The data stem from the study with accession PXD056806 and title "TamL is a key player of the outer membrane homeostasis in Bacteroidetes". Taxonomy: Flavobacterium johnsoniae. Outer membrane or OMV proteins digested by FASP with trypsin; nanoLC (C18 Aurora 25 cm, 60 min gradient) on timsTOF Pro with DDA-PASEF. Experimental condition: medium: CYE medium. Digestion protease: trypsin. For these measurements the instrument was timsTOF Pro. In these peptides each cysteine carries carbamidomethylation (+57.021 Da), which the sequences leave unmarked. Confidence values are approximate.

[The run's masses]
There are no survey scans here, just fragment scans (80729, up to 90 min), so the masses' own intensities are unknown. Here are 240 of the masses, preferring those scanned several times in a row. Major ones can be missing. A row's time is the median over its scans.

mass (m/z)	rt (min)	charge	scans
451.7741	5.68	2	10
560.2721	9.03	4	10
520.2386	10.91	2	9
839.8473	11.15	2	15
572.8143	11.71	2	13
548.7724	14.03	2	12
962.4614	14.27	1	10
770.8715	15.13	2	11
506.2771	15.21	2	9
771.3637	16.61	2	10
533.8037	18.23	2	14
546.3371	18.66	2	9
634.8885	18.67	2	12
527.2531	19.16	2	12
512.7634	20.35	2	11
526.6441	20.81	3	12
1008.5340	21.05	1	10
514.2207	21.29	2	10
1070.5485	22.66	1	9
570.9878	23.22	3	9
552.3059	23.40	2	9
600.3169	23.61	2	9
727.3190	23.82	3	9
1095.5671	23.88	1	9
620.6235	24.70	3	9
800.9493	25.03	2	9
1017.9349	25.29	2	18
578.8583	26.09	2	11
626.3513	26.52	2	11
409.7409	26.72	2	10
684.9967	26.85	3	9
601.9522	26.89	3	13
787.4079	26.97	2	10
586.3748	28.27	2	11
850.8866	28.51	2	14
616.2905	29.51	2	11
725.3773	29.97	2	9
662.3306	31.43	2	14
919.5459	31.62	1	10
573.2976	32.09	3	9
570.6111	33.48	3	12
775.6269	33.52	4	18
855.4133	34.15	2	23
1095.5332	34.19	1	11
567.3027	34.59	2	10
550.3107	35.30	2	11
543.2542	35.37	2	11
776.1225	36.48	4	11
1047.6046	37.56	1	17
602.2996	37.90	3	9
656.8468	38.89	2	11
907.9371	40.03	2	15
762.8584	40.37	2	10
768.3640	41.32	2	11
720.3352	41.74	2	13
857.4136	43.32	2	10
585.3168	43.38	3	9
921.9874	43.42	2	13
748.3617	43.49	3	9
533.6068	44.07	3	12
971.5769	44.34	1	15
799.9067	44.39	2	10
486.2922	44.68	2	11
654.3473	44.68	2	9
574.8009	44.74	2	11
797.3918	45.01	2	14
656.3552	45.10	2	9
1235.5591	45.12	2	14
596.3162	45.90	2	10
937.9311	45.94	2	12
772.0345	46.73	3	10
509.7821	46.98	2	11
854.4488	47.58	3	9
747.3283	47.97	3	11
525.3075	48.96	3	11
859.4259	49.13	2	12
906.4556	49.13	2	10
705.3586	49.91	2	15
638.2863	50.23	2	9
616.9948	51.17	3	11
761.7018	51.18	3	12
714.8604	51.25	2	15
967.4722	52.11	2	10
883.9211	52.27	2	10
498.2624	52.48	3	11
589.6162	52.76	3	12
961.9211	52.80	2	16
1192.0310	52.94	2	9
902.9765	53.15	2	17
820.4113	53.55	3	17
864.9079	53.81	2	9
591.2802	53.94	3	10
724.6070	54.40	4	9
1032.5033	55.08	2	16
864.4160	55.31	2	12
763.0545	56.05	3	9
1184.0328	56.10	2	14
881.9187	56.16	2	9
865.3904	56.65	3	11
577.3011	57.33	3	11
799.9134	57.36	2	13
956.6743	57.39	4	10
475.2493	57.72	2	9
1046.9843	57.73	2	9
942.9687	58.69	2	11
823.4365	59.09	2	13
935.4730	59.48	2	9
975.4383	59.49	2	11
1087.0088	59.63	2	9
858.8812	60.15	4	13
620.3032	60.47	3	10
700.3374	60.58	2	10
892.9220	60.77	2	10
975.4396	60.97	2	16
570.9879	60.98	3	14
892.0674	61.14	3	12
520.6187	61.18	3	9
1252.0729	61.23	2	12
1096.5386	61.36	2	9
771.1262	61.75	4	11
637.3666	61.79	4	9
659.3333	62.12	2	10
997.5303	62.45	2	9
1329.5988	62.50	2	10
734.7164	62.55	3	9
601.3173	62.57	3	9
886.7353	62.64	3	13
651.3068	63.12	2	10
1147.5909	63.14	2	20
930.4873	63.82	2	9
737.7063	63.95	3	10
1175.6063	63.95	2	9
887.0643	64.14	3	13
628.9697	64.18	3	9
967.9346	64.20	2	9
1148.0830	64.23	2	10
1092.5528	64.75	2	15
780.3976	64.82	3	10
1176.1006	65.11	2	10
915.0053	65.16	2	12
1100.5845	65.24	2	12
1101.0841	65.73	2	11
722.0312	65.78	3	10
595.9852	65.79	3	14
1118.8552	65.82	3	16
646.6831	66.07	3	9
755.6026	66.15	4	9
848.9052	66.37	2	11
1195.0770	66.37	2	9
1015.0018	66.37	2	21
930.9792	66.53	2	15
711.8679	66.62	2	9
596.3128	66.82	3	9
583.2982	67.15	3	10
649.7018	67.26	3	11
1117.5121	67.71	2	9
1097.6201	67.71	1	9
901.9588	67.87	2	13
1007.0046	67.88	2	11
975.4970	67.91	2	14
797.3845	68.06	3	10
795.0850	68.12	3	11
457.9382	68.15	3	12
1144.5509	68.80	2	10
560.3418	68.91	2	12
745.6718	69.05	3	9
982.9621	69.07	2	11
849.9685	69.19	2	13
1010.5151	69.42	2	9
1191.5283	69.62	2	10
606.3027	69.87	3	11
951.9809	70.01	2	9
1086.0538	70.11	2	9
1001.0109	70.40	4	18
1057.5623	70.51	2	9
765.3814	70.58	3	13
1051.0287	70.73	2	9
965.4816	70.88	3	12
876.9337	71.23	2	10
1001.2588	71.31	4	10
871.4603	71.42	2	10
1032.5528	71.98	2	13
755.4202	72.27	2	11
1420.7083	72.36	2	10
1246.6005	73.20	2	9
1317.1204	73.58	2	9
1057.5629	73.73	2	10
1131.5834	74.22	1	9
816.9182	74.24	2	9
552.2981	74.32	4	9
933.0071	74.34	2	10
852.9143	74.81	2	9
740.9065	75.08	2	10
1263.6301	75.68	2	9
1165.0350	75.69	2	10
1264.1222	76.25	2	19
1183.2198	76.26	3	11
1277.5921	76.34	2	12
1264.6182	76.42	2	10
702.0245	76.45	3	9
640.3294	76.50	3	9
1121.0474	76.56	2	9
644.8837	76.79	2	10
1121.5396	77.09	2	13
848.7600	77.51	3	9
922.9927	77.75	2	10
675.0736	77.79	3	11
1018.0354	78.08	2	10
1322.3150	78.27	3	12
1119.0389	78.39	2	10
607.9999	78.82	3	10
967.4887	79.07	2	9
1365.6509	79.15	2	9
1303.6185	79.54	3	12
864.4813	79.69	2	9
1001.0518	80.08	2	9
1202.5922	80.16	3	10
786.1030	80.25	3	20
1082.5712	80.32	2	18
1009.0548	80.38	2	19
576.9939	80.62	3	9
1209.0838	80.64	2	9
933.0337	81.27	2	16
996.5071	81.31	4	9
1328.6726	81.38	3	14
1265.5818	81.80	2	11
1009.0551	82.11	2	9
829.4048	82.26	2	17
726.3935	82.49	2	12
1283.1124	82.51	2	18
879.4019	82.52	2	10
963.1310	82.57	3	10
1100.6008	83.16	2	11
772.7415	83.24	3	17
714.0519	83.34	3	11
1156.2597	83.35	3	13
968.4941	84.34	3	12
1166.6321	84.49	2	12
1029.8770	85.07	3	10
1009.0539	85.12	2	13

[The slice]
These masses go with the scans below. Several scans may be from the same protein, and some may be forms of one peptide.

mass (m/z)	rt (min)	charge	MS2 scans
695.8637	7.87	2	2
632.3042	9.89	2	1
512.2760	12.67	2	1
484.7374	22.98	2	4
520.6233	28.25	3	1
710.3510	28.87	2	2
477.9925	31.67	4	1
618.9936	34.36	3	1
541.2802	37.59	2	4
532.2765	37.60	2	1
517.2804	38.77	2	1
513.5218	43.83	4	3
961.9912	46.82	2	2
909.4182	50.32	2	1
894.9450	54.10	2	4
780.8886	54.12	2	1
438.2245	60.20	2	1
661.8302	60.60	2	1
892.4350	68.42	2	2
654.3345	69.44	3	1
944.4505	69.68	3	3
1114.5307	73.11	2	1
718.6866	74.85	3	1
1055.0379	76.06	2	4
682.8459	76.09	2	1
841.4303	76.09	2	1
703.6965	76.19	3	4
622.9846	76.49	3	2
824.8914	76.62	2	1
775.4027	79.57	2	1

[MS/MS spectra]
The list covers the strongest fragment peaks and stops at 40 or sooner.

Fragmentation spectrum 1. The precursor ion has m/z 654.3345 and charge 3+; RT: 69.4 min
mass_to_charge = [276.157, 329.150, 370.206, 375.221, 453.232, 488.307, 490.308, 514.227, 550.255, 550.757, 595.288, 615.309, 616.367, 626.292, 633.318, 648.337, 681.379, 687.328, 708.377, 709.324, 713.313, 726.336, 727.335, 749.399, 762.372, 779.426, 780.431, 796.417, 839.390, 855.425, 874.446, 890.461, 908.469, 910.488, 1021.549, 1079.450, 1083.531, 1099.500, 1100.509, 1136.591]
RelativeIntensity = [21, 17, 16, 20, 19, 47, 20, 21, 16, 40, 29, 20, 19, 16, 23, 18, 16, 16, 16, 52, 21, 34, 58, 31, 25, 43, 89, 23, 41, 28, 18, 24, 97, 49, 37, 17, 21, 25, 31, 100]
Leading candidate: NVDPAAGTVDIEYQLVEK
Assignment confidence: 99%
Next best: -
Protein: Surface antigen (D15) (Fjoh_1690, A5FJ90)
Peak labels: 276.157 -> y2 | 329.150 -> b3 | 375.221 -> y3 | 488.307 -> y4 | 550.255 -> b6-H2O | 616.367 -> y5 | 648.337 -> parent-H2O(3+) | 709.324 -> b8-NH3 | 726.336 -> b8 | 779.426 -> y6 | 874.446 -> y16(2+) | 890.461 -> y7-H2O | 908.469 -> y7 | 1021.549 -> y8 | 1136.591 -> y9

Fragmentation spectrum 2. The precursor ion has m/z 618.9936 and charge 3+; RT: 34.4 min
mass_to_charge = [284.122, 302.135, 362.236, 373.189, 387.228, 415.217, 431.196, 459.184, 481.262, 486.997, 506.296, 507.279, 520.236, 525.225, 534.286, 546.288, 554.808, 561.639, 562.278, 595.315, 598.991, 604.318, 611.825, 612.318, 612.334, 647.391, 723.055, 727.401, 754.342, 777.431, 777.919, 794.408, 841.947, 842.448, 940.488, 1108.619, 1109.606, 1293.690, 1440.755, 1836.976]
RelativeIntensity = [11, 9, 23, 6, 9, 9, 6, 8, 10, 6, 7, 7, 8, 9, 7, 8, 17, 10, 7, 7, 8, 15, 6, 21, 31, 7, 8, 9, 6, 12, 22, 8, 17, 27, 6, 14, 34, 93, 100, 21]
Leading candidate: ATEIFANPANVHEVSKK
Assignment confidence: 99%
Next best: -
Protein: Nucleoid-associated protein (SAMN05444388_102499, A0A1M5JEX9)
Peak labels: 284.122 -> b3-H2O | 302.135 -> b3 | 362.236 -> y3 | 415.217 -> b4 | 546.288 -> y10-NH3(2+) | 554.808 -> y10(2+) | 562.278 -> b5 | 595.315 -> y16(3+) | 611.825 -> y11(2+) | 727.401 -> y6 | 777.431 -> y14(2+) | 841.947 -> y15(2+) | 842.448 -> y15(2+) iso1 | 1108.619 -> y10 | 1293.690 -> y12 | 1440.755 -> y13

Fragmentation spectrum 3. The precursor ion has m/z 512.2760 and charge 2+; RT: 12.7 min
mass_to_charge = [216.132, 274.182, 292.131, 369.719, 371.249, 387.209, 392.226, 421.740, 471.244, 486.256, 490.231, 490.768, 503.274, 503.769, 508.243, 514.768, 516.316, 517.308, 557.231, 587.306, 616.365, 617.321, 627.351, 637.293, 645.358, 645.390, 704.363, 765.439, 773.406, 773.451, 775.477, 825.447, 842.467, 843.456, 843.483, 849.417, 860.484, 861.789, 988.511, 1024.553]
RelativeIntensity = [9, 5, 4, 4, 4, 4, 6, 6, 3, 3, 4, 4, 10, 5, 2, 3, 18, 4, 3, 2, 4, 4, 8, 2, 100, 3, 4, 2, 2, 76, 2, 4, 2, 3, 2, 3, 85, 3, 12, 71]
Leading candidate: YSKEELVR
Assignment confidence: 99%
Next best: -
Protein: Surface antigen (D15) (Fjoh_1690, A5FJ90)
Peak labels: 421.740 -> y7-H2O(2+) | 471.244 -> int EELV | 490.231 -> b4-H2O | 503.274 -> parent-H2O(2+) | 503.769 -> parent-NH3(2+) | 508.243 -> b4 | 516.316 -> y4 | 627.351 -> y5-H2O | 645.358 -> y5 | 773.451 -> y6 | 842.467 -> y7-H2O | 843.456 -> y7-NH3 | 860.484 -> y7

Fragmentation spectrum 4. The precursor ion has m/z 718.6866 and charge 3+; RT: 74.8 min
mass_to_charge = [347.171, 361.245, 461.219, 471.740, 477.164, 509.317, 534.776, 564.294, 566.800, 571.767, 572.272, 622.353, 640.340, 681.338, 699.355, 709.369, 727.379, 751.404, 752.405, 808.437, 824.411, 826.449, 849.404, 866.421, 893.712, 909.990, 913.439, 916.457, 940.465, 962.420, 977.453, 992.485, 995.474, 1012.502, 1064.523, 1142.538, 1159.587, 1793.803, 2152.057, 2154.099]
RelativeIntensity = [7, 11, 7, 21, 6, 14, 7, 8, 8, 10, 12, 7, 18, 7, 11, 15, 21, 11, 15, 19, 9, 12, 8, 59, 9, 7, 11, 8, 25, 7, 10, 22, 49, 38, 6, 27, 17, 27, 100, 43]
Leading candidate: LEHFLSVDAFEDENFITK
Assignment confidence: 99%
Next best: -
Protein: Nucleoid-associated protein (SAMN05444388_102499, A0A1M5JEX9)
Peak labels: 361.245 -> y3 | 571.767 -> y9(2+) | 572.272 -> y9(2+) iso1 | 622.353 -> y5 | 640.340 -> b5 | 709.369 -> b6-H2O | 727.379 -> b6 | 751.404 -> y6 | 808.437 -> b7-H2O | 826.449 -> b7 | 849.404 -> y7-NH3 | 866.421 -> y7 | 977.453 -> y8-H2O | 995.474 -> y8 | 1012.502 -> b9 | 1142.538 -> y9 | 1159.587 -> b10 | 1793.803 -> b15

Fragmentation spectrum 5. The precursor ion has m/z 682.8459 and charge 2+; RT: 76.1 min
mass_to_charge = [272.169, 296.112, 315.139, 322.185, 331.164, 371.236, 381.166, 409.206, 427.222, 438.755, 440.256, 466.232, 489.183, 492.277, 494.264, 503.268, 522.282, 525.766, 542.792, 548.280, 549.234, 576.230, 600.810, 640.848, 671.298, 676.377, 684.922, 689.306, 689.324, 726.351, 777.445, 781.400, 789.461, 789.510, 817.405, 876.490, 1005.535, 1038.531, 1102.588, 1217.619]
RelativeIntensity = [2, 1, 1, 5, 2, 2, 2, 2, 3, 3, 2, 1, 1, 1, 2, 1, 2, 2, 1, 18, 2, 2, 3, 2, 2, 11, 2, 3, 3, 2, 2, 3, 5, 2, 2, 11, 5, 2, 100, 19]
Leading candidate: FDPESIKPEFR
Assignment confidence: 99%
Next best: -
Protein: Surface antigen (D15) (Fjoh_1690, A5FJ90)
Peak labels: 322.185 -> y2 | 409.206 -> b7(2+) | 438.755 -> y7(2+) | 494.264 -> y8-H2O(2+) | 503.268 -> y8(2+) | 542.792 -> y9-H2O(2+) | 548.280 -> y4 | 576.230 -> b5 | 671.298 -> b6-H2O | 676.377 -> y5 | 689.306 -> b6 | 789.461 -> y6 | 817.405 -> b7 | 876.490 -> y7 | 1005.535 -> y8 | 1102.588 -> y9 | 1217.619 -> y10

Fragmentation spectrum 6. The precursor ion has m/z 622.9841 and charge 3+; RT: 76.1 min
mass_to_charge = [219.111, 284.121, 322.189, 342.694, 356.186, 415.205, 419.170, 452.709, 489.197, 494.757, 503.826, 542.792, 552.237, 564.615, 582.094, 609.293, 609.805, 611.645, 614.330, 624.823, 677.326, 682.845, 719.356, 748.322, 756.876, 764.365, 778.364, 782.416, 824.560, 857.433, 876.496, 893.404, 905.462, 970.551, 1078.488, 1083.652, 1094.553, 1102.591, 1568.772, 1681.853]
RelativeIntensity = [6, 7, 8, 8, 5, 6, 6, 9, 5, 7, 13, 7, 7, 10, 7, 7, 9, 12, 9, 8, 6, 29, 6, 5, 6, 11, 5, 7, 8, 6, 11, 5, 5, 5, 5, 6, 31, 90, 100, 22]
Relative to scan 5, this peptide measures about 502.25 Da heavier. Shared peaks include scan 5's y2, y7 and y9. Moved by the same mass: that scan's b5 to 1078.488 (b10 here).
Leading candidate: GQLGFFDPESIKPEFR
Assignment confidence: 99%
Next best: -
Protein: Surface antigen (D15) (Fjoh_1690, A5FJ90)
Peak labels: 322.189 -> y2 | 489.197 -> int FDPE | 494.757 -> y8-NH3(2+) | 542.792 -> y9-H2O(2+) | 682.845 -> y11(2+) | 748.322 -> b7-NH3 | 876.496 -> y7 | 905.462 -> y15(2+) | 1078.488 -> b10 | 1102.591 -> y9 | 1568.772 -> y13 | 1681.853 -> y14

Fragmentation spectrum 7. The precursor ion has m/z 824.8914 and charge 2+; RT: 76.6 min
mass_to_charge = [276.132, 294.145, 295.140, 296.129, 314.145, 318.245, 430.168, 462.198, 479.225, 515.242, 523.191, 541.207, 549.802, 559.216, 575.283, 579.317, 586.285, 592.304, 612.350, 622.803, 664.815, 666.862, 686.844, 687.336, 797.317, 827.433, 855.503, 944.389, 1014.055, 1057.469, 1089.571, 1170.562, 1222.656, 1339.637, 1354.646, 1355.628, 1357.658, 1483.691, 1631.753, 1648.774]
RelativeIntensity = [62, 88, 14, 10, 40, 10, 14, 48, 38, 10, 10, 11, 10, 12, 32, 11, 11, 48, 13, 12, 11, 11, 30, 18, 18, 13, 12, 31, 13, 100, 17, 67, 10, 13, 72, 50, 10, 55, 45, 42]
Leading candidate: AN[Deamidated]GWETHFIIGQQF
Assignment confidence: 95%
Next best: -
Protein: Surface antigen (D15) (Fjoh_1690, A5FJ90)
Peak labels: 276.132 -> y2-H2O | 294.145 -> y2 | 314.145 -> int GQQ | 430.168 -> b4 | 462.198 -> y4-NH3 | 479.225 -> y4 | 541.207 -> b5-H2O | 559.216 -> b5 | 575.283 -> y5-NH3 | 592.304 -> y5 | 797.317 -> b7 | 944.389 -> b8 | 1057.469 -> b9 | 1170.562 -> b10 | 1355.628 -> b12 | 1483.691 -> b13 | 1648.774 -> parent

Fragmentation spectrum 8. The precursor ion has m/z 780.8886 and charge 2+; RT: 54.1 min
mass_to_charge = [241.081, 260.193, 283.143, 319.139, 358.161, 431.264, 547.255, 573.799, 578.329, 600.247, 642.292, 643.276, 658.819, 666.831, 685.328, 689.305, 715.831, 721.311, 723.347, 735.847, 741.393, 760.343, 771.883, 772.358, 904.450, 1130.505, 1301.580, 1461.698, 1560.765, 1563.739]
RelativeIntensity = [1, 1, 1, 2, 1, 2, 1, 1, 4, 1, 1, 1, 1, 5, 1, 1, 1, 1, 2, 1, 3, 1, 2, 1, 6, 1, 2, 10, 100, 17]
Leading candidate: VEEGNKYYFGNIK
Assignment confidence: 99%
Next best: -
Protein: Surface antigen (D15) (Fjoh_1690, A5FJ90)
Peak labels: 260.193 -> y2 | 319.139 -> int FGN | 358.161 -> b3 | 431.264 -> y4 | 573.799 -> y9(2+) | 578.329 -> y5 | 642.292 -> b11-H2O(2+) | 666.831 -> y11(2+) | 741.393 -> y6 | 771.883 -> parent-H2O(2+) | 904.450 -> y7 | 1130.505 -> b9 | 1301.580 -> b11 | 1461.698 -> y12 | 1560.765 -> parent

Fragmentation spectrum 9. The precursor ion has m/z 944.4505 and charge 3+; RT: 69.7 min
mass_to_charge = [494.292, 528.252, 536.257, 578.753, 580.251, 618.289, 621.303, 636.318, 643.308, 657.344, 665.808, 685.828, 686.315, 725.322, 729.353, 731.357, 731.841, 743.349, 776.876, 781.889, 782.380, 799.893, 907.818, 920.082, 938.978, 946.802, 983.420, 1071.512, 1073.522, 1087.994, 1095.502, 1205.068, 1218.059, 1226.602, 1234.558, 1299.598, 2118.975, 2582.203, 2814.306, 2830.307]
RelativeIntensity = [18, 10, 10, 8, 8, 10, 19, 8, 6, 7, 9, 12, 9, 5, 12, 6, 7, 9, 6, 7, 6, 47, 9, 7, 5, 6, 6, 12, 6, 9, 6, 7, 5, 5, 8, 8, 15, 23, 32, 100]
Leading candidate: IADNTKPDGEDITNLYQNN[Deamidated]GYLFSK
Assignment confidence: 65%
Next best: IADNTKPDGEDITNLYQN[Deamidated]NGYLFSK (confidence 15%); IADNTKPDGEDITNLYQ[Deamidated]NNGYLFSK (confidence 10%)
The site of the modification is ambiguous.
Protein: Surface antigen (D15) (Fjoh_1690, A5FJ90)
Peak labels, taking the likeliest candidate: 494.292 -> y4 | 536.257 -> y9(2+) | 578.753 -> b11(2+) | 665.808 -> y11-NH3(2+) | 685.828 -> b13(2+) | 731.357 -> y12(2+) | 781.889 -> y13(2+) | 1071.512 -> y9 | 1087.994 -> b20(2+) | 1234.558 -> y10 | 1299.598 -> b23(2+)

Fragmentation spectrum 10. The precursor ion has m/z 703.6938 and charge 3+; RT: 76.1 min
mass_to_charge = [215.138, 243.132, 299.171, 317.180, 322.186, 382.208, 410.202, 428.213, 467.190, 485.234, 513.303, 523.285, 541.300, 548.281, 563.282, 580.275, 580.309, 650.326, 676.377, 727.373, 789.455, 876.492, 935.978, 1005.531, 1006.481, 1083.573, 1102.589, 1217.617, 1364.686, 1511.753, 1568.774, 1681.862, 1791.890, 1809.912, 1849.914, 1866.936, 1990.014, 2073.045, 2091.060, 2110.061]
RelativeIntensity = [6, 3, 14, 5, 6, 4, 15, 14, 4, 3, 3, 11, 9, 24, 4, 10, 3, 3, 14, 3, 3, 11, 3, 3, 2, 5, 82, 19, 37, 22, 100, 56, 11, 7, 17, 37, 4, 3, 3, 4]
Relative to scan 6, this peptide measures about 242.13 Da heavier. Shared peaks include scan 6's y2, y7, y9, y13 and y14.
Leading candidate: EIGQLGFFDPESIKPEFR
Assignment confidence: 99%
Next best: -
Protein: Surface antigen (D15) (Fjoh_1690, A5FJ90)
Peak labels: 215.138 -> a2 | 243.132 -> b2 | 299.171 -> int IGQ | 322.186 -> y2 | 410.202 -> b4-H2O | 428.213 -> b4 | 467.190 -> int GFFD | 513.303 -> a5 | 523.285 -> b5-H2O | 541.300 -> b5 | 548.281 -> y4 | 580.309 -> b6-H2O | 676.377 -> y5 | 727.373 -> b7-H2O | 789.455 -> y6 | 876.492 -> y7 | 1005.531 -> y8 | 1102.589 -> y9 | 1217.617 -> y10 | 1364.686 -> y11 | 1511.753 -> y12 | 1568.774 -> y13 | 1681.862 -> y14 | 1791.890 -> y15-H2O | 1809.912 -> y15 | 1849.914 -> y16-NH3 | 1866.936 -> y16

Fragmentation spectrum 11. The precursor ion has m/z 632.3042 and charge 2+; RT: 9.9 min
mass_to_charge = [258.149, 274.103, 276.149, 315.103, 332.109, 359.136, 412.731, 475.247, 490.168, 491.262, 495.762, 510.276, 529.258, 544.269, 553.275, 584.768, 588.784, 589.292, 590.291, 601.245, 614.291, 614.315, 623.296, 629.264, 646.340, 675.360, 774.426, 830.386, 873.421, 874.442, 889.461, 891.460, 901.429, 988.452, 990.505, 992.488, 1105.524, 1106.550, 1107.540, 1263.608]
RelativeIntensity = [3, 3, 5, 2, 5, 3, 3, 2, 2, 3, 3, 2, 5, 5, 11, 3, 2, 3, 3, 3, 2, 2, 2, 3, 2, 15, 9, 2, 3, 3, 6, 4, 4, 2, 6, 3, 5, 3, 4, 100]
Leading candidate: SADTDVGKVDQ[Deamidated]K
Assignment confidence: 98%
Next best: -
Protein: Surface antigen (D15) (Fjoh_1690, A5FJ90)
Peak labels: 274.103 -> b3 | 276.149 -> y2 | 332.109 -> int DTD | 490.168 -> b5 | 495.762 -> y9(2+) | 544.269 -> y10-H2O(2+) | 553.275 -> y10(2+) | 588.784 -> y11(2+) | 589.292 -> y11(2+) iso1 | 623.296 -> parent-H2O(2+) | 675.360 -> y6 | 774.426 -> y7 | 873.421 -> b9 | 889.461 -> y8 | 988.452 -> b10 | 990.505 -> y9 | 1105.524 -> y10

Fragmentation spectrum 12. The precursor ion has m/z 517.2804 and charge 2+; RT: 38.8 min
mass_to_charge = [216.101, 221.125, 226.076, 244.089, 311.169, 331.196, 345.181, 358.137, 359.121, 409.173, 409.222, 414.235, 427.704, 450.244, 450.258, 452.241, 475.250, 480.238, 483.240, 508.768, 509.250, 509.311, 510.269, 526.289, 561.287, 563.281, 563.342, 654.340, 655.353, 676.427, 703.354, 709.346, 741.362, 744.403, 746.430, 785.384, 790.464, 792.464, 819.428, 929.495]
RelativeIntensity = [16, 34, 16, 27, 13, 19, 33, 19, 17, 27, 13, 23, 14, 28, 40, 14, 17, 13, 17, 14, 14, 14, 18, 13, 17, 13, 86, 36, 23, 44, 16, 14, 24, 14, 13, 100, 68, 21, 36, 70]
Leading candidate: NENLITTTK
Assignment confidence: 99%
Next best: -
Protein: Surface antigen (D15) (Fjoh_1690, A5FJ90)
Peak labels: 216.101 -> a2 | 331.196 -> y3-H2O | 358.137 -> b3 | 450.258 -> y4 | 508.768 -> parent-NH3(2+) | 563.342 -> y5 | 676.427 -> y6 | 790.464 -> y7

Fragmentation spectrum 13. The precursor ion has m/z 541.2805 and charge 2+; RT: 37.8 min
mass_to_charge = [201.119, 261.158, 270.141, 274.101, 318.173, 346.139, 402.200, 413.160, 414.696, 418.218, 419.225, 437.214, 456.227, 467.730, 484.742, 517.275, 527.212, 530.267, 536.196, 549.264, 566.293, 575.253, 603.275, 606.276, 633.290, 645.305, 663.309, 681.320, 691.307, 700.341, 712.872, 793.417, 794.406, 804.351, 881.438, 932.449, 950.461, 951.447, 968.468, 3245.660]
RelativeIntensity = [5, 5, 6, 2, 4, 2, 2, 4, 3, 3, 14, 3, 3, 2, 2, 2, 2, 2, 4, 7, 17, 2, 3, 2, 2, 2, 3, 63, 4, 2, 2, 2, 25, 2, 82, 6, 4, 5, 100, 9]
Leading candidate: ISSIDFTGNK
Assignment confidence: 99%
Next best: -
Protein: Surface antigen (D15) (Fjoh_1690, A5FJ90)
Peak labels: 261.158 -> y2 | 270.141 -> b3-H2O | 402.200 -> y4-NH3 | 419.225 -> y4 | 484.742 -> y9(2+) | 549.264 -> y5-NH3 | 566.293 -> y5 | 663.309 -> y6-H2O | 681.320 -> y6 | 794.406 -> y7 | 881.438 -> y8 | 950.461 -> y9-H2O | 951.447 -> y9-NH3 | 968.468 -> y9

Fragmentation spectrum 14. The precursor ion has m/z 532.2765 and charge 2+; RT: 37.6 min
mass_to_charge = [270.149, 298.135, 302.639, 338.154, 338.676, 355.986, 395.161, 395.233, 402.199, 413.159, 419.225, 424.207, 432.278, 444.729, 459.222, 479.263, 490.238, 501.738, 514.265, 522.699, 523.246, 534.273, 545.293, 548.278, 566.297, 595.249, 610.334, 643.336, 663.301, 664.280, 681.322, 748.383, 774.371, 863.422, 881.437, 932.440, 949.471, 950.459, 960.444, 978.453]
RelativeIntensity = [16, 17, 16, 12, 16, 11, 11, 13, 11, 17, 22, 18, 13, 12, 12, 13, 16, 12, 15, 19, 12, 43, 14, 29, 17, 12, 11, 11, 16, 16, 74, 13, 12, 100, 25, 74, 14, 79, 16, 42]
Leading candidate: ISS[Dehydrated]IDFTGNK
Assignment confidence: 45%
Next best: IS[Dehydrated]SIDFTGNK (confidence 40%)
The site of the modification is ambiguous.
Protein: Surface antigen (D15) (Fjoh_1690, A5FJ90)
Peak labels, taking the likeliest candidate: 270.149 -> b3 | 402.199 -> y4-NH3 | 419.225 -> y4 | 548.278 -> y5-H2O | 566.297 -> y5 | 663.301 -> y6-H2O | 681.322 -> y6 | 863.422 -> y8 | 932.440 -> y9-H2O | 950.459 -> y9

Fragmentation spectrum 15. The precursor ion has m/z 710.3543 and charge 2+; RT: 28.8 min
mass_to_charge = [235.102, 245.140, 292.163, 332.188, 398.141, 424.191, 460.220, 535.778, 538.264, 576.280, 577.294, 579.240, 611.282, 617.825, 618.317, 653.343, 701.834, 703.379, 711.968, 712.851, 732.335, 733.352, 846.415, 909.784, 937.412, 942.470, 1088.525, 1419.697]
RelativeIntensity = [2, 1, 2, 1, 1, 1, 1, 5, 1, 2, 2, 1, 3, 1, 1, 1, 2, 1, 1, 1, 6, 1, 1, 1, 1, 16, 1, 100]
Leading candidate: DAYKPLPMGDGQK
Assignment confidence: 90%
Next best: -
Protein: Surface antigen (D15) (Fjoh_1690, A5FJ90)
Peak labels: 332.188 -> y3 | 460.220 -> b4-H2O | 535.778 -> y10(2+) | 701.834 -> parent-NH3(2+) | 732.335 -> y7 | 942.470 -> y9 | 1088.525 -> b10 | 1419.697 -> parent

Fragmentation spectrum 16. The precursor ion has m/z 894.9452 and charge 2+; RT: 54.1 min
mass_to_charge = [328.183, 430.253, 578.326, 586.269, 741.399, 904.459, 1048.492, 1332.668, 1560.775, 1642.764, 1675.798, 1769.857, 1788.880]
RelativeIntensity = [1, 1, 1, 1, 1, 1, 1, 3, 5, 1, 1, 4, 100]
Against scan 8, the neutral mass is about 228.11 Da heavier. The peaks in common include scan 8's y5, y6 and y7. Moved by the same mass: scan 8's b3 to 586.269 (b5 here).
Leading candidate: IDVEEGNKYYFGNIK
Assignment confidence: 99%
Next best: -
Protein: Surface antigen (D15) (Fjoh_1690, A5FJ90)
Peak labels: 328.183 -> b3 | 578.326 -> y5 | 586.269 -> b5 | 741.399 -> y6 | 904.459 -> y7 | 1048.492 -> b9 | 1332.668 -> y11 | 1560.775 -> y13 | 1642.764 -> b14 | 1675.798 -> y14 | 1788.880 -> parent

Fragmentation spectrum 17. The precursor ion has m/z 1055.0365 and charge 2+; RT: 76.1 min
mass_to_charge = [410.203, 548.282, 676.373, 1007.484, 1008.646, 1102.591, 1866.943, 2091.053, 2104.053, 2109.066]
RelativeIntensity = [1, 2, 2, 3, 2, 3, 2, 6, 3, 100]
Same neutral mass as scan 10, in a different charge state and at about the same time. Shared peaks include scan 10's y4, y5, y9 and y16.
Leading candidate: EIGQLGFFDPESIKPEFR
Assignment confidence: 60%
Next best: -
Protein: Surface antigen (D15) (Fjoh_1690, A5FJ90), if the peptide is right
Peak labels: 410.203 -> b4-H2O | 548.282 -> y4 | 676.373 -> y5 | 1007.484 -> b9 | 1102.591 -> y9 | 1866.943 -> y16 | 2109.066 -> parent

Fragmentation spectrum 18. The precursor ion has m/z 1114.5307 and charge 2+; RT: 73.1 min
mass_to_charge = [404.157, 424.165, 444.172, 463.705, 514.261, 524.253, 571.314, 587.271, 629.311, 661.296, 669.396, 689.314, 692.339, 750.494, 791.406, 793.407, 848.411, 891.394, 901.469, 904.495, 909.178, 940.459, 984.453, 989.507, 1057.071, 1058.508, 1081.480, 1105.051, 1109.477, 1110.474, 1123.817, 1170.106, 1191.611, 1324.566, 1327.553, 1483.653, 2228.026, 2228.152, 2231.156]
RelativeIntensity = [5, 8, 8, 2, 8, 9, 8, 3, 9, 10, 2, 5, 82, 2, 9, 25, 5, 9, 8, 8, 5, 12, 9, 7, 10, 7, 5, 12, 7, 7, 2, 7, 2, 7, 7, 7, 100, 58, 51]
Leading candidate: TDTGSNIADYANTIVPTGDFR
Assignment confidence: 90%
Next best: -
Protein: Starch-binding associating with outer membrane (SAMN05444388_11444, A0A1M5ULH3)
Peak labels: 444.172 -> b5-H2O | 689.314 -> b7 | 692.339 -> y6 | 791.406 -> y7 | 904.495 -> y8 | 1081.480 -> a11 | 1109.477 -> b11 | 1110.474 -> b11 iso1 | 1324.566 -> b13

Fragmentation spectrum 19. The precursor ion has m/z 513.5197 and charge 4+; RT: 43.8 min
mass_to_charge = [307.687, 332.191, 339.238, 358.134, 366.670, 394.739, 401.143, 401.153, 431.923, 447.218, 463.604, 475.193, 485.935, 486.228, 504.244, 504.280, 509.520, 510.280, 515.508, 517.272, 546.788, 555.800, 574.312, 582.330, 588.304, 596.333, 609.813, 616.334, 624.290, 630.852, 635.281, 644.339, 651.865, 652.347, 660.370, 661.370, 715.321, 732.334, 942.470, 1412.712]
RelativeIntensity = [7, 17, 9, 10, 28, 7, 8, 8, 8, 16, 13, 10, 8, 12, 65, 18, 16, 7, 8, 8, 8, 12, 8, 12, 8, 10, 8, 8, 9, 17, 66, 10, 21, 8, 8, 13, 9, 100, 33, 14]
Compared with scan 15, this peptide measures about 631.36 Da heavier. Shared peaks include that scan's y3, y7 and y9.
Leading candidate: KLFDKDAYKPLPMGDGQK
Assignment confidence: 90%
Next best: -
Protein: Surface antigen (D15) (Fjoh_1690, A5FJ90)
Peak labels: 307.687 -> b5-H2O(2+) | 332.191 -> y3 | 339.238 -> int KPL | 358.134 -> int GDGQ | 366.670 -> y7(2+) | 447.218 -> y4 | 486.228 -> y5-H2O | 504.244 -> y5 | 504.280 -> b4 | 546.788 -> b9-NH3(2+) | 635.281 -> y6 | 660.370 -> b11(2+) | 732.334 -> y7 | 942.470 -> y9

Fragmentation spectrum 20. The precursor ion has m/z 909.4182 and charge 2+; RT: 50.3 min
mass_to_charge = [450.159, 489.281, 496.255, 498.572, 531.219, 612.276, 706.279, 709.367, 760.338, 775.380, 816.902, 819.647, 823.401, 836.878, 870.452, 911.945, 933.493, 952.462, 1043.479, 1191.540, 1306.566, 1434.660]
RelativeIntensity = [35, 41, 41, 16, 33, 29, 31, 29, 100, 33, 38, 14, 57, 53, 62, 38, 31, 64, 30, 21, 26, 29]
Leading candidate: GQLSQNFGYDGYNAGVK
Assignment confidence: 90%
Next best: -
Protein: Starch-binding associating with outer membrane (SAMN05444388_11444, A0A1M5ULH3)
Peak labels: 496.255 -> b5-H2O | 760.338 -> y14(2+) | 775.380 -> b7 | 816.902 -> y15(2+) | 823.401 -> y8 | 1043.479 -> y10

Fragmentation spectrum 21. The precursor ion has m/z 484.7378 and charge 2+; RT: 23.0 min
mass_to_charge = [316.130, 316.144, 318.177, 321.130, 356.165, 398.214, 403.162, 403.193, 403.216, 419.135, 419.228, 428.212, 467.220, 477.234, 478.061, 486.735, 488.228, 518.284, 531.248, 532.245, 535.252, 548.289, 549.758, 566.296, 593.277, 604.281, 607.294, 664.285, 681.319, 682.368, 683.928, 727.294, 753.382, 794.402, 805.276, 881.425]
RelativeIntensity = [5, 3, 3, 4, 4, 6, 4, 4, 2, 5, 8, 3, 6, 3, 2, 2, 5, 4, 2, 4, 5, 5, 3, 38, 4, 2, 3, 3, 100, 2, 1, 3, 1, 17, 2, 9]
Against scan 13, the neutral mass is about 113.09 Da lighter. Recurring here: scan 13's y4, y5, y6, y7 and y8.
Leading candidate: SSIDFTGNK
Assignment confidence: 99%
Next best: -
Protein: Surface antigen (D15) (Fjoh_1690, A5FJ90)
Peak labels: 318.177 -> y3 | 419.228 -> y4 | 477.234 -> int IDFT | 532.245 -> b5-H2O | 548.289 -> y5-H2O | 566.296 -> y5 | 664.285 -> y6-NH3 | 681.319 -> y6 | 794.402 -> y7 | 881.425 -> y8

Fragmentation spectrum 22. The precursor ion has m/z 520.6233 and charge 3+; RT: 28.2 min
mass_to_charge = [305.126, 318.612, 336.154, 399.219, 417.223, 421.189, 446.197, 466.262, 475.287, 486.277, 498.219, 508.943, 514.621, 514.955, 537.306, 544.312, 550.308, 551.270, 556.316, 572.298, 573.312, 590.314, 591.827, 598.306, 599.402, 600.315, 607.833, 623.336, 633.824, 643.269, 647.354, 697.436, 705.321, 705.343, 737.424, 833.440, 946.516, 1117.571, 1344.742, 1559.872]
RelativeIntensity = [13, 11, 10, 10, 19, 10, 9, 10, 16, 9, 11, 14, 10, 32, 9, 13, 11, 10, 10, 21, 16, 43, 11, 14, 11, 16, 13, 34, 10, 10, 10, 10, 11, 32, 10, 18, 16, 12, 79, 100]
Leading candidate: SKVEGLIKDN[Deamidated]NLTK
Assignment confidence: 90%
Next best: SKVEGLIKDNN[Deamidated]LTK (confidence 5%)
The site of the modification is ambiguous.
Protein: Surface antigen (D15) (Fjoh_1690, A5FJ90)
Peak labels, taking the likeliest candidate: 417.223 -> y7(2+) | 475.287 -> y4 | 514.621 -> parent-H2O(3+) | 514.955 -> parent-NH3(3+) | 550.308 -> y10-NH3(2+) | 572.298 -> y5-H2O | 590.314 -> y5 | 600.315 -> b11(2+) | 623.336 -> y11(2+) | 705.343 -> y6 | 833.440 -> y7 | 946.516 -> y8 | 1344.742 -> y12 | 1559.872 -> parent

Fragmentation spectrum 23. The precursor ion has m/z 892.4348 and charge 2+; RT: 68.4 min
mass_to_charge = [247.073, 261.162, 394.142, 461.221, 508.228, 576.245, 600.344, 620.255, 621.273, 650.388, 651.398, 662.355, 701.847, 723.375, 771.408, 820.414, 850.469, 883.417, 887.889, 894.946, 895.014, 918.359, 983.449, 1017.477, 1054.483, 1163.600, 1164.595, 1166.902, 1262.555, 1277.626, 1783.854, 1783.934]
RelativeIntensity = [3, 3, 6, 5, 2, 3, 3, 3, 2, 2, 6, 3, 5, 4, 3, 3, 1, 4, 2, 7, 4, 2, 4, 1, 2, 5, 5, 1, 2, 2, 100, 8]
Leading candidate: MDFINPESAEKFVEK
Assignment confidence: 90%
Next best: -
Protein: Nucleoid-associated protein (SAMN05444388_102499, A0A1M5JEX9)
Peak labels: 247.073 -> b2 | 394.142 -> b3 | 621.273 -> b5 | 650.388 -> y5 | 850.469 -> y7 | 883.417 -> parent-H2O(2+) | 1163.600 -> y10 | 1164.595 -> y10 iso1 | 1262.555 -> b11 | 1277.626 -> y11 | 1783.854 -> parent

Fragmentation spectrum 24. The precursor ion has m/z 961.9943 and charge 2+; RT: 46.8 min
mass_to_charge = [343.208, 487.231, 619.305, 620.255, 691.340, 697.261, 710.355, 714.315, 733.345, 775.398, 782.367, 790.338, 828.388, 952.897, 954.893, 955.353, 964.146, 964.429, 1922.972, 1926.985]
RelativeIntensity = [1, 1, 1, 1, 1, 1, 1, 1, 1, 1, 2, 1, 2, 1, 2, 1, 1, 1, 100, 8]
Leading candidate: LFDKDAYKPLPMGDGQK
Assignment confidence: 60%
Next best: -
Protein: Surface antigen (D15) (Fjoh_1690, A5FJ90), if the peptide is right
Peak labels: 619.305 -> b5 | 710.355 -> y13(2+) | 714.315 -> y7-H2O | 828.388 -> y8-NH3 | 1922.972 -> parent

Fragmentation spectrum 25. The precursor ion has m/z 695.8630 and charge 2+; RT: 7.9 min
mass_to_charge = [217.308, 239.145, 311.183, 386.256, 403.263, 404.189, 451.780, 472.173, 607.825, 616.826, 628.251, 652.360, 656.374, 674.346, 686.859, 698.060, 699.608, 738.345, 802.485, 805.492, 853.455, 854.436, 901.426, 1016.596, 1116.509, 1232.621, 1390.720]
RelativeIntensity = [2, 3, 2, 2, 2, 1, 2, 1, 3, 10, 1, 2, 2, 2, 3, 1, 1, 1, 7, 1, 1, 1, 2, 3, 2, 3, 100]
Compared with scan 11, this peptide measures about 127.12 Da heavier. Moved by the same mass, divided by the ion's charge: scan 11's y2 to 403.263 (y3 here), y6 to 802.485 (y7 here), y10(2+) to 616.826 (y11(2+) here).
Leading candidate: SADTDVGKVDQKK
Assignment confidence: 90%
Next best: -
Protein: Surface antigen (D15) (Fjoh_1690, A5FJ90)
Peak labels: 403.263 -> y3 | 472.173 -> b5-H2O | 607.825 -> y11-H2O(2+) | 616.826 -> y11(2+) | 628.251 -> b7-H2O | 686.859 -> parent-H2O(2+) | 802.485 -> y7 | 1116.509 -> b11 | 1390.720 -> parent

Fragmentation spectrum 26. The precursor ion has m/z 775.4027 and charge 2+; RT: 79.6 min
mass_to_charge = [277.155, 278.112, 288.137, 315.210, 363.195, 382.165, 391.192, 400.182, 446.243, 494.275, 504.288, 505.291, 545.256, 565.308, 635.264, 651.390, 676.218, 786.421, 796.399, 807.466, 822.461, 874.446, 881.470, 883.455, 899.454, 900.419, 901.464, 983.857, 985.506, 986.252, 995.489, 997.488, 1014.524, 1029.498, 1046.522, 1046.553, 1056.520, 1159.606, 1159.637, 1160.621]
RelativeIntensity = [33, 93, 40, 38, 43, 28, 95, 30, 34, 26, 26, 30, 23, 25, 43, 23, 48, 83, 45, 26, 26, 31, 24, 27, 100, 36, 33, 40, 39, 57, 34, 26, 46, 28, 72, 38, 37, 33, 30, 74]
Leading candidate: NYLLFNFYNTLK
Assignment confidence: 90%
Next best: -
Protein: Methyltransferase FkbM family (Fjoh_0324, A5FN58)
Peak labels: 278.112 -> b2 | 363.195 -> a3 | 391.192 -> b3 | 899.454 -> y7 | 1029.498 -> y8-NH3 | 1046.522 -> y8 | 1159.606 -> y9

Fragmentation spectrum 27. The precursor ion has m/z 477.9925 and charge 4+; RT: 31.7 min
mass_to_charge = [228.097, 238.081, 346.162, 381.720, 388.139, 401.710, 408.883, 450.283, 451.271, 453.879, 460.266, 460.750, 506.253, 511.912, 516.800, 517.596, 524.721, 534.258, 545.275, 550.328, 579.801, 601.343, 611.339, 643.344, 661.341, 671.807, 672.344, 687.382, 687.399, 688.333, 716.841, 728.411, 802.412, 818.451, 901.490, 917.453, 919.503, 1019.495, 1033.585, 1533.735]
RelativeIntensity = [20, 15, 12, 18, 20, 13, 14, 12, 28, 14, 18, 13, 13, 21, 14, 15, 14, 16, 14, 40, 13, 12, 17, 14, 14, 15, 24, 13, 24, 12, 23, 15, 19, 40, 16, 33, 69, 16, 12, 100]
Leading candidate: IYVTGNDKTN[Deamidated]DHVIYR
Assignment confidence: 85%
Next best: IYVTGN[Deamidated]DKTNDHVIYR (confidence 15%)
The site of the modification is ambiguous.
Protein: Surface antigen (D15) (Fjoh_1690, A5FJ90)
Peak labels, taking the likeliest candidate: 401.710 -> y6(2+) | 451.271 -> y3 | 453.879 -> b12(3+) | 511.912 -> y13(3+) | 545.275 -> b10-H2O(2+) | 550.328 -> y4 | 671.807 -> b12-NH3(2+) | 687.399 -> y5 | 688.333 -> y11(2+) | 716.841 -> y12(2+) | 802.412 -> y6 | 917.453 -> y7 | 1533.735 -> y13

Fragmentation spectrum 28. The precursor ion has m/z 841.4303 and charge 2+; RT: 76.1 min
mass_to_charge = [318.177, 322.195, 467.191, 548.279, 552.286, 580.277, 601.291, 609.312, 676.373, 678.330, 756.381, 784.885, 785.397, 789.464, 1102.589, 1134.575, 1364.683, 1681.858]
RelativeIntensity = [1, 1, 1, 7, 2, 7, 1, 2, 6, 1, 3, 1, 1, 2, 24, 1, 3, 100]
Compared with scan 5, this peptide measures about 317.17 Da heavier. Shared peaks include scan 5's y4, y5, y6 and y9. Shifted by that mass: that scan's b7 to 1134.575 (b10 here).
Leading candidate: LGFFDPESIKPEFR
Assignment confidence: 99%
Next best: -
Protein: Surface antigen (D15) (Fjoh_1690, A5FJ90)
Peak labels: 318.177 -> b3 | 467.191 -> int GFFD | 548.279 -> y4 | 580.277 -> b5 | 609.312 -> y10(2+) | 676.373 -> y5 | 756.381 -> y12(2+) | 784.885 -> y13(2+) | 789.464 -> y6 | 1102.589 -> y9 | 1134.575 -> b10 | 1364.683 -> y11 | 1681.858 -> parent

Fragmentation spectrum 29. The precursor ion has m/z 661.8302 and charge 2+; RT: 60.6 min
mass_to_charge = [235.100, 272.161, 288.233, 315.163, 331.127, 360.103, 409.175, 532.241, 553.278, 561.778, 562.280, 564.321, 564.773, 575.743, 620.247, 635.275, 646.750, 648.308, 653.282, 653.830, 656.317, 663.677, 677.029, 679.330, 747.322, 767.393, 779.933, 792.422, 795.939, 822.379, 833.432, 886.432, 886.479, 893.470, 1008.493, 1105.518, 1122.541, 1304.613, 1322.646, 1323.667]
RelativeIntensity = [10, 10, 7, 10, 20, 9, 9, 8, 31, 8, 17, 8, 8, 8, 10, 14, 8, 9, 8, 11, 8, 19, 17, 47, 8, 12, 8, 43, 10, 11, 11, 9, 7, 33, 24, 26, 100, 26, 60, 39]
Leading candidate: TVNDTIDFEIR
Assignment confidence: 99%
Next best: -
Protein: Surface antigen (D15) (Fjoh_1690, A5FJ90)
Peak labels: 315.163 -> b3 | 561.778 -> y9(2+) | 564.321 -> y4 | 679.330 -> y5 | 792.422 -> y6 | 893.470 -> y7 | 1008.493 -> y8 | 1105.518 -> y9-NH3 | 1122.541 -> y9 | 1322.646 -> parent

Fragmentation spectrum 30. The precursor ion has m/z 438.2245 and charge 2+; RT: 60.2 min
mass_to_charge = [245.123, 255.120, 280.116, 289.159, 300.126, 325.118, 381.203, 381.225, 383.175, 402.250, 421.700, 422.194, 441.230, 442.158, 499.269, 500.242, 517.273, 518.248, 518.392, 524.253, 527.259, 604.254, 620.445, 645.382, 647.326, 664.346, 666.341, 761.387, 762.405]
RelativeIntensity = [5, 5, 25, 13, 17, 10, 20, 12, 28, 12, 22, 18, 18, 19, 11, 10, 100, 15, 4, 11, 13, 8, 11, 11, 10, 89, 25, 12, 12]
Leading candidate: NPFDLNR
Assignment confidence: 99%
Next best: -
Protein: Surface antigen (D15) (Fjoh_1690, A5FJ90)
Peak labels: 289.159 -> y2 | 381.203 -> y6(2+) | 402.250 -> y3 | 499.269 -> y4-H2O | 500.242 -> y4-NH3 | 517.273 -> y4 | 647.326 -> y5-NH3 | 664.346 -> y5 | 761.387 -> y6

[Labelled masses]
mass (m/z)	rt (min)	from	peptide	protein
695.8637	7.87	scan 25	SADTDVGKVDQKK	Surface antigen (D15) (A5FJ90)
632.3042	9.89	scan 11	SADTDVGKVDQ[Deamidated]K	Surface antigen (D15) (A5FJ90)
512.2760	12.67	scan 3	YSKEELVR	Surface antigen (D15) (A5FJ90)
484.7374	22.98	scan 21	SSIDFTGNK	Surface antigen (D15) (A5FJ90)
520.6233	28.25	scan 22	SKVEGLIKDN[Deamidated]NLTK (site uncertain)	Surface antigen (D15) (A5FJ90)
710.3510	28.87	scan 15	DAYKPLPMGDGQK	Surface antigen (D15) (A5FJ90)
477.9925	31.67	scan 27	IYVTGNDKTN[Deamidated]DHVIYR (site uncertain)	Surface antigen (D15) (A5FJ90)
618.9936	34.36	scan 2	ATEIFANPANVHEVSKK	Nucleoid-associated protein (A0A1M5JEX9)
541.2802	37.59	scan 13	ISSIDFTGNK	Surface antigen (D15) (A5FJ90)
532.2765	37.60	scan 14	ISS[Dehydrated]IDFTGNK (site uncertain)	Surface antigen (D15) (A5FJ90)
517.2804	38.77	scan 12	NENLITTTK	Surface antigen (D15) (A5FJ90)
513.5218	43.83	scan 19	KLFDKDAYKPLPMGDGQK	Surface antigen (D15) (A5FJ90)
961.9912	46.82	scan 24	LFDKDAYKPLPMGDGQK (uncertain)	Surface antigen (D15) (A5FJ90), if the peptide is right
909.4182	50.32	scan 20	GQLSQNFGYDGYNAGVK	Starch-binding associating with outer membrane (A0A1M5ULH3)
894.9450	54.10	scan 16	IDVEEGNKYYFGNIK	Surface antigen (D15) (A5FJ90)
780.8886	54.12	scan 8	VEEGNKYYFGNIK	Surface antigen (D15) (A5FJ90)
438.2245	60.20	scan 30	NPFDLNR	Surface antigen (D15) (A5FJ90)
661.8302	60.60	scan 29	TVNDTIDFEIR	Surface antigen (D15) (A5FJ90)
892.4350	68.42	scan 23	MDFINPESAEKFVEK	Nucleoid-associated protein (A0A1M5JEX9)
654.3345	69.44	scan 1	NVDPAAGTVDIEYQLVEK	Surface antigen (D15) (A5FJ90)
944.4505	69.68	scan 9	IADNTKPDGEDITNLYQNN[Deamidated]GYLFSK (site uncertain)	Surface antigen (D15) (A5FJ90)
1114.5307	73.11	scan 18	TDTGSNIADYANTIVPTGDFR	Starch-binding associating with outer membrane (A0A1M5ULH3)
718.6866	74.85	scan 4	LEHFLSVDAFEDENFITK	Nucleoid-associated protein (A0A1M5JEX9)
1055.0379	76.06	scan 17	EIGQLGFFDPESIKPEFR (uncertain)	Surface antigen (D15) (A5FJ90), if the peptide is right
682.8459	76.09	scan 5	FDPESIKPEFR	Surface antigen (D15) (A5FJ90)
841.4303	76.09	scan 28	LGFFDPESIKPEFR	Surface antigen (D15) (A5FJ90)
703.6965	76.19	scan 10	EIGQLGFFDPESIKPEFR	Surface antigen (D15) (A5FJ90)
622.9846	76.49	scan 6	GQLGFFDPESIKPEFR	Surface antigen (D15) (A5FJ90)
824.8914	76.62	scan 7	AN[Deamidated]GWETHFIIGQQF	Surface antigen (D15) (A5FJ90)
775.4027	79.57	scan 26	NYLLFNFYNTLK	Methyltransferase FkbM family (A5FN58)

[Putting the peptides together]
- Scans 1, 3, 5, 6, 7, 8, 9, 10, 11, 12, 13, 14, 15, 16, 19, 21, 22, 25, 27, 28, 29 and 30: 21 peptides of Surface antigen (D15) (Fjoh_1690, A5FJ90). These scans cover residues 124-137, 142-150, 195-204, 276-290, 323-347, 355-365, 377-392, 402-409, 413-448, 479-496, 698-710, 846-852 and 887-900 of its 900 residues. Scans 17 and 24 may belong here too.
- Scans 2, 4 and 23: 3 peptides of Nucleoid-associated protein (SAMN05444388_102499, A0A1M5JEX9). These scans cover residues 76-92, 194-211 and 317-331 of its 352 residues.
- Scans 18 and 20: 2 peptides of Starch-binding associating with outer membrane (SAMN05444388_11444, A0A1M5ULH3). These scans cover residues 92-112 and 636-652 of its 667 residues.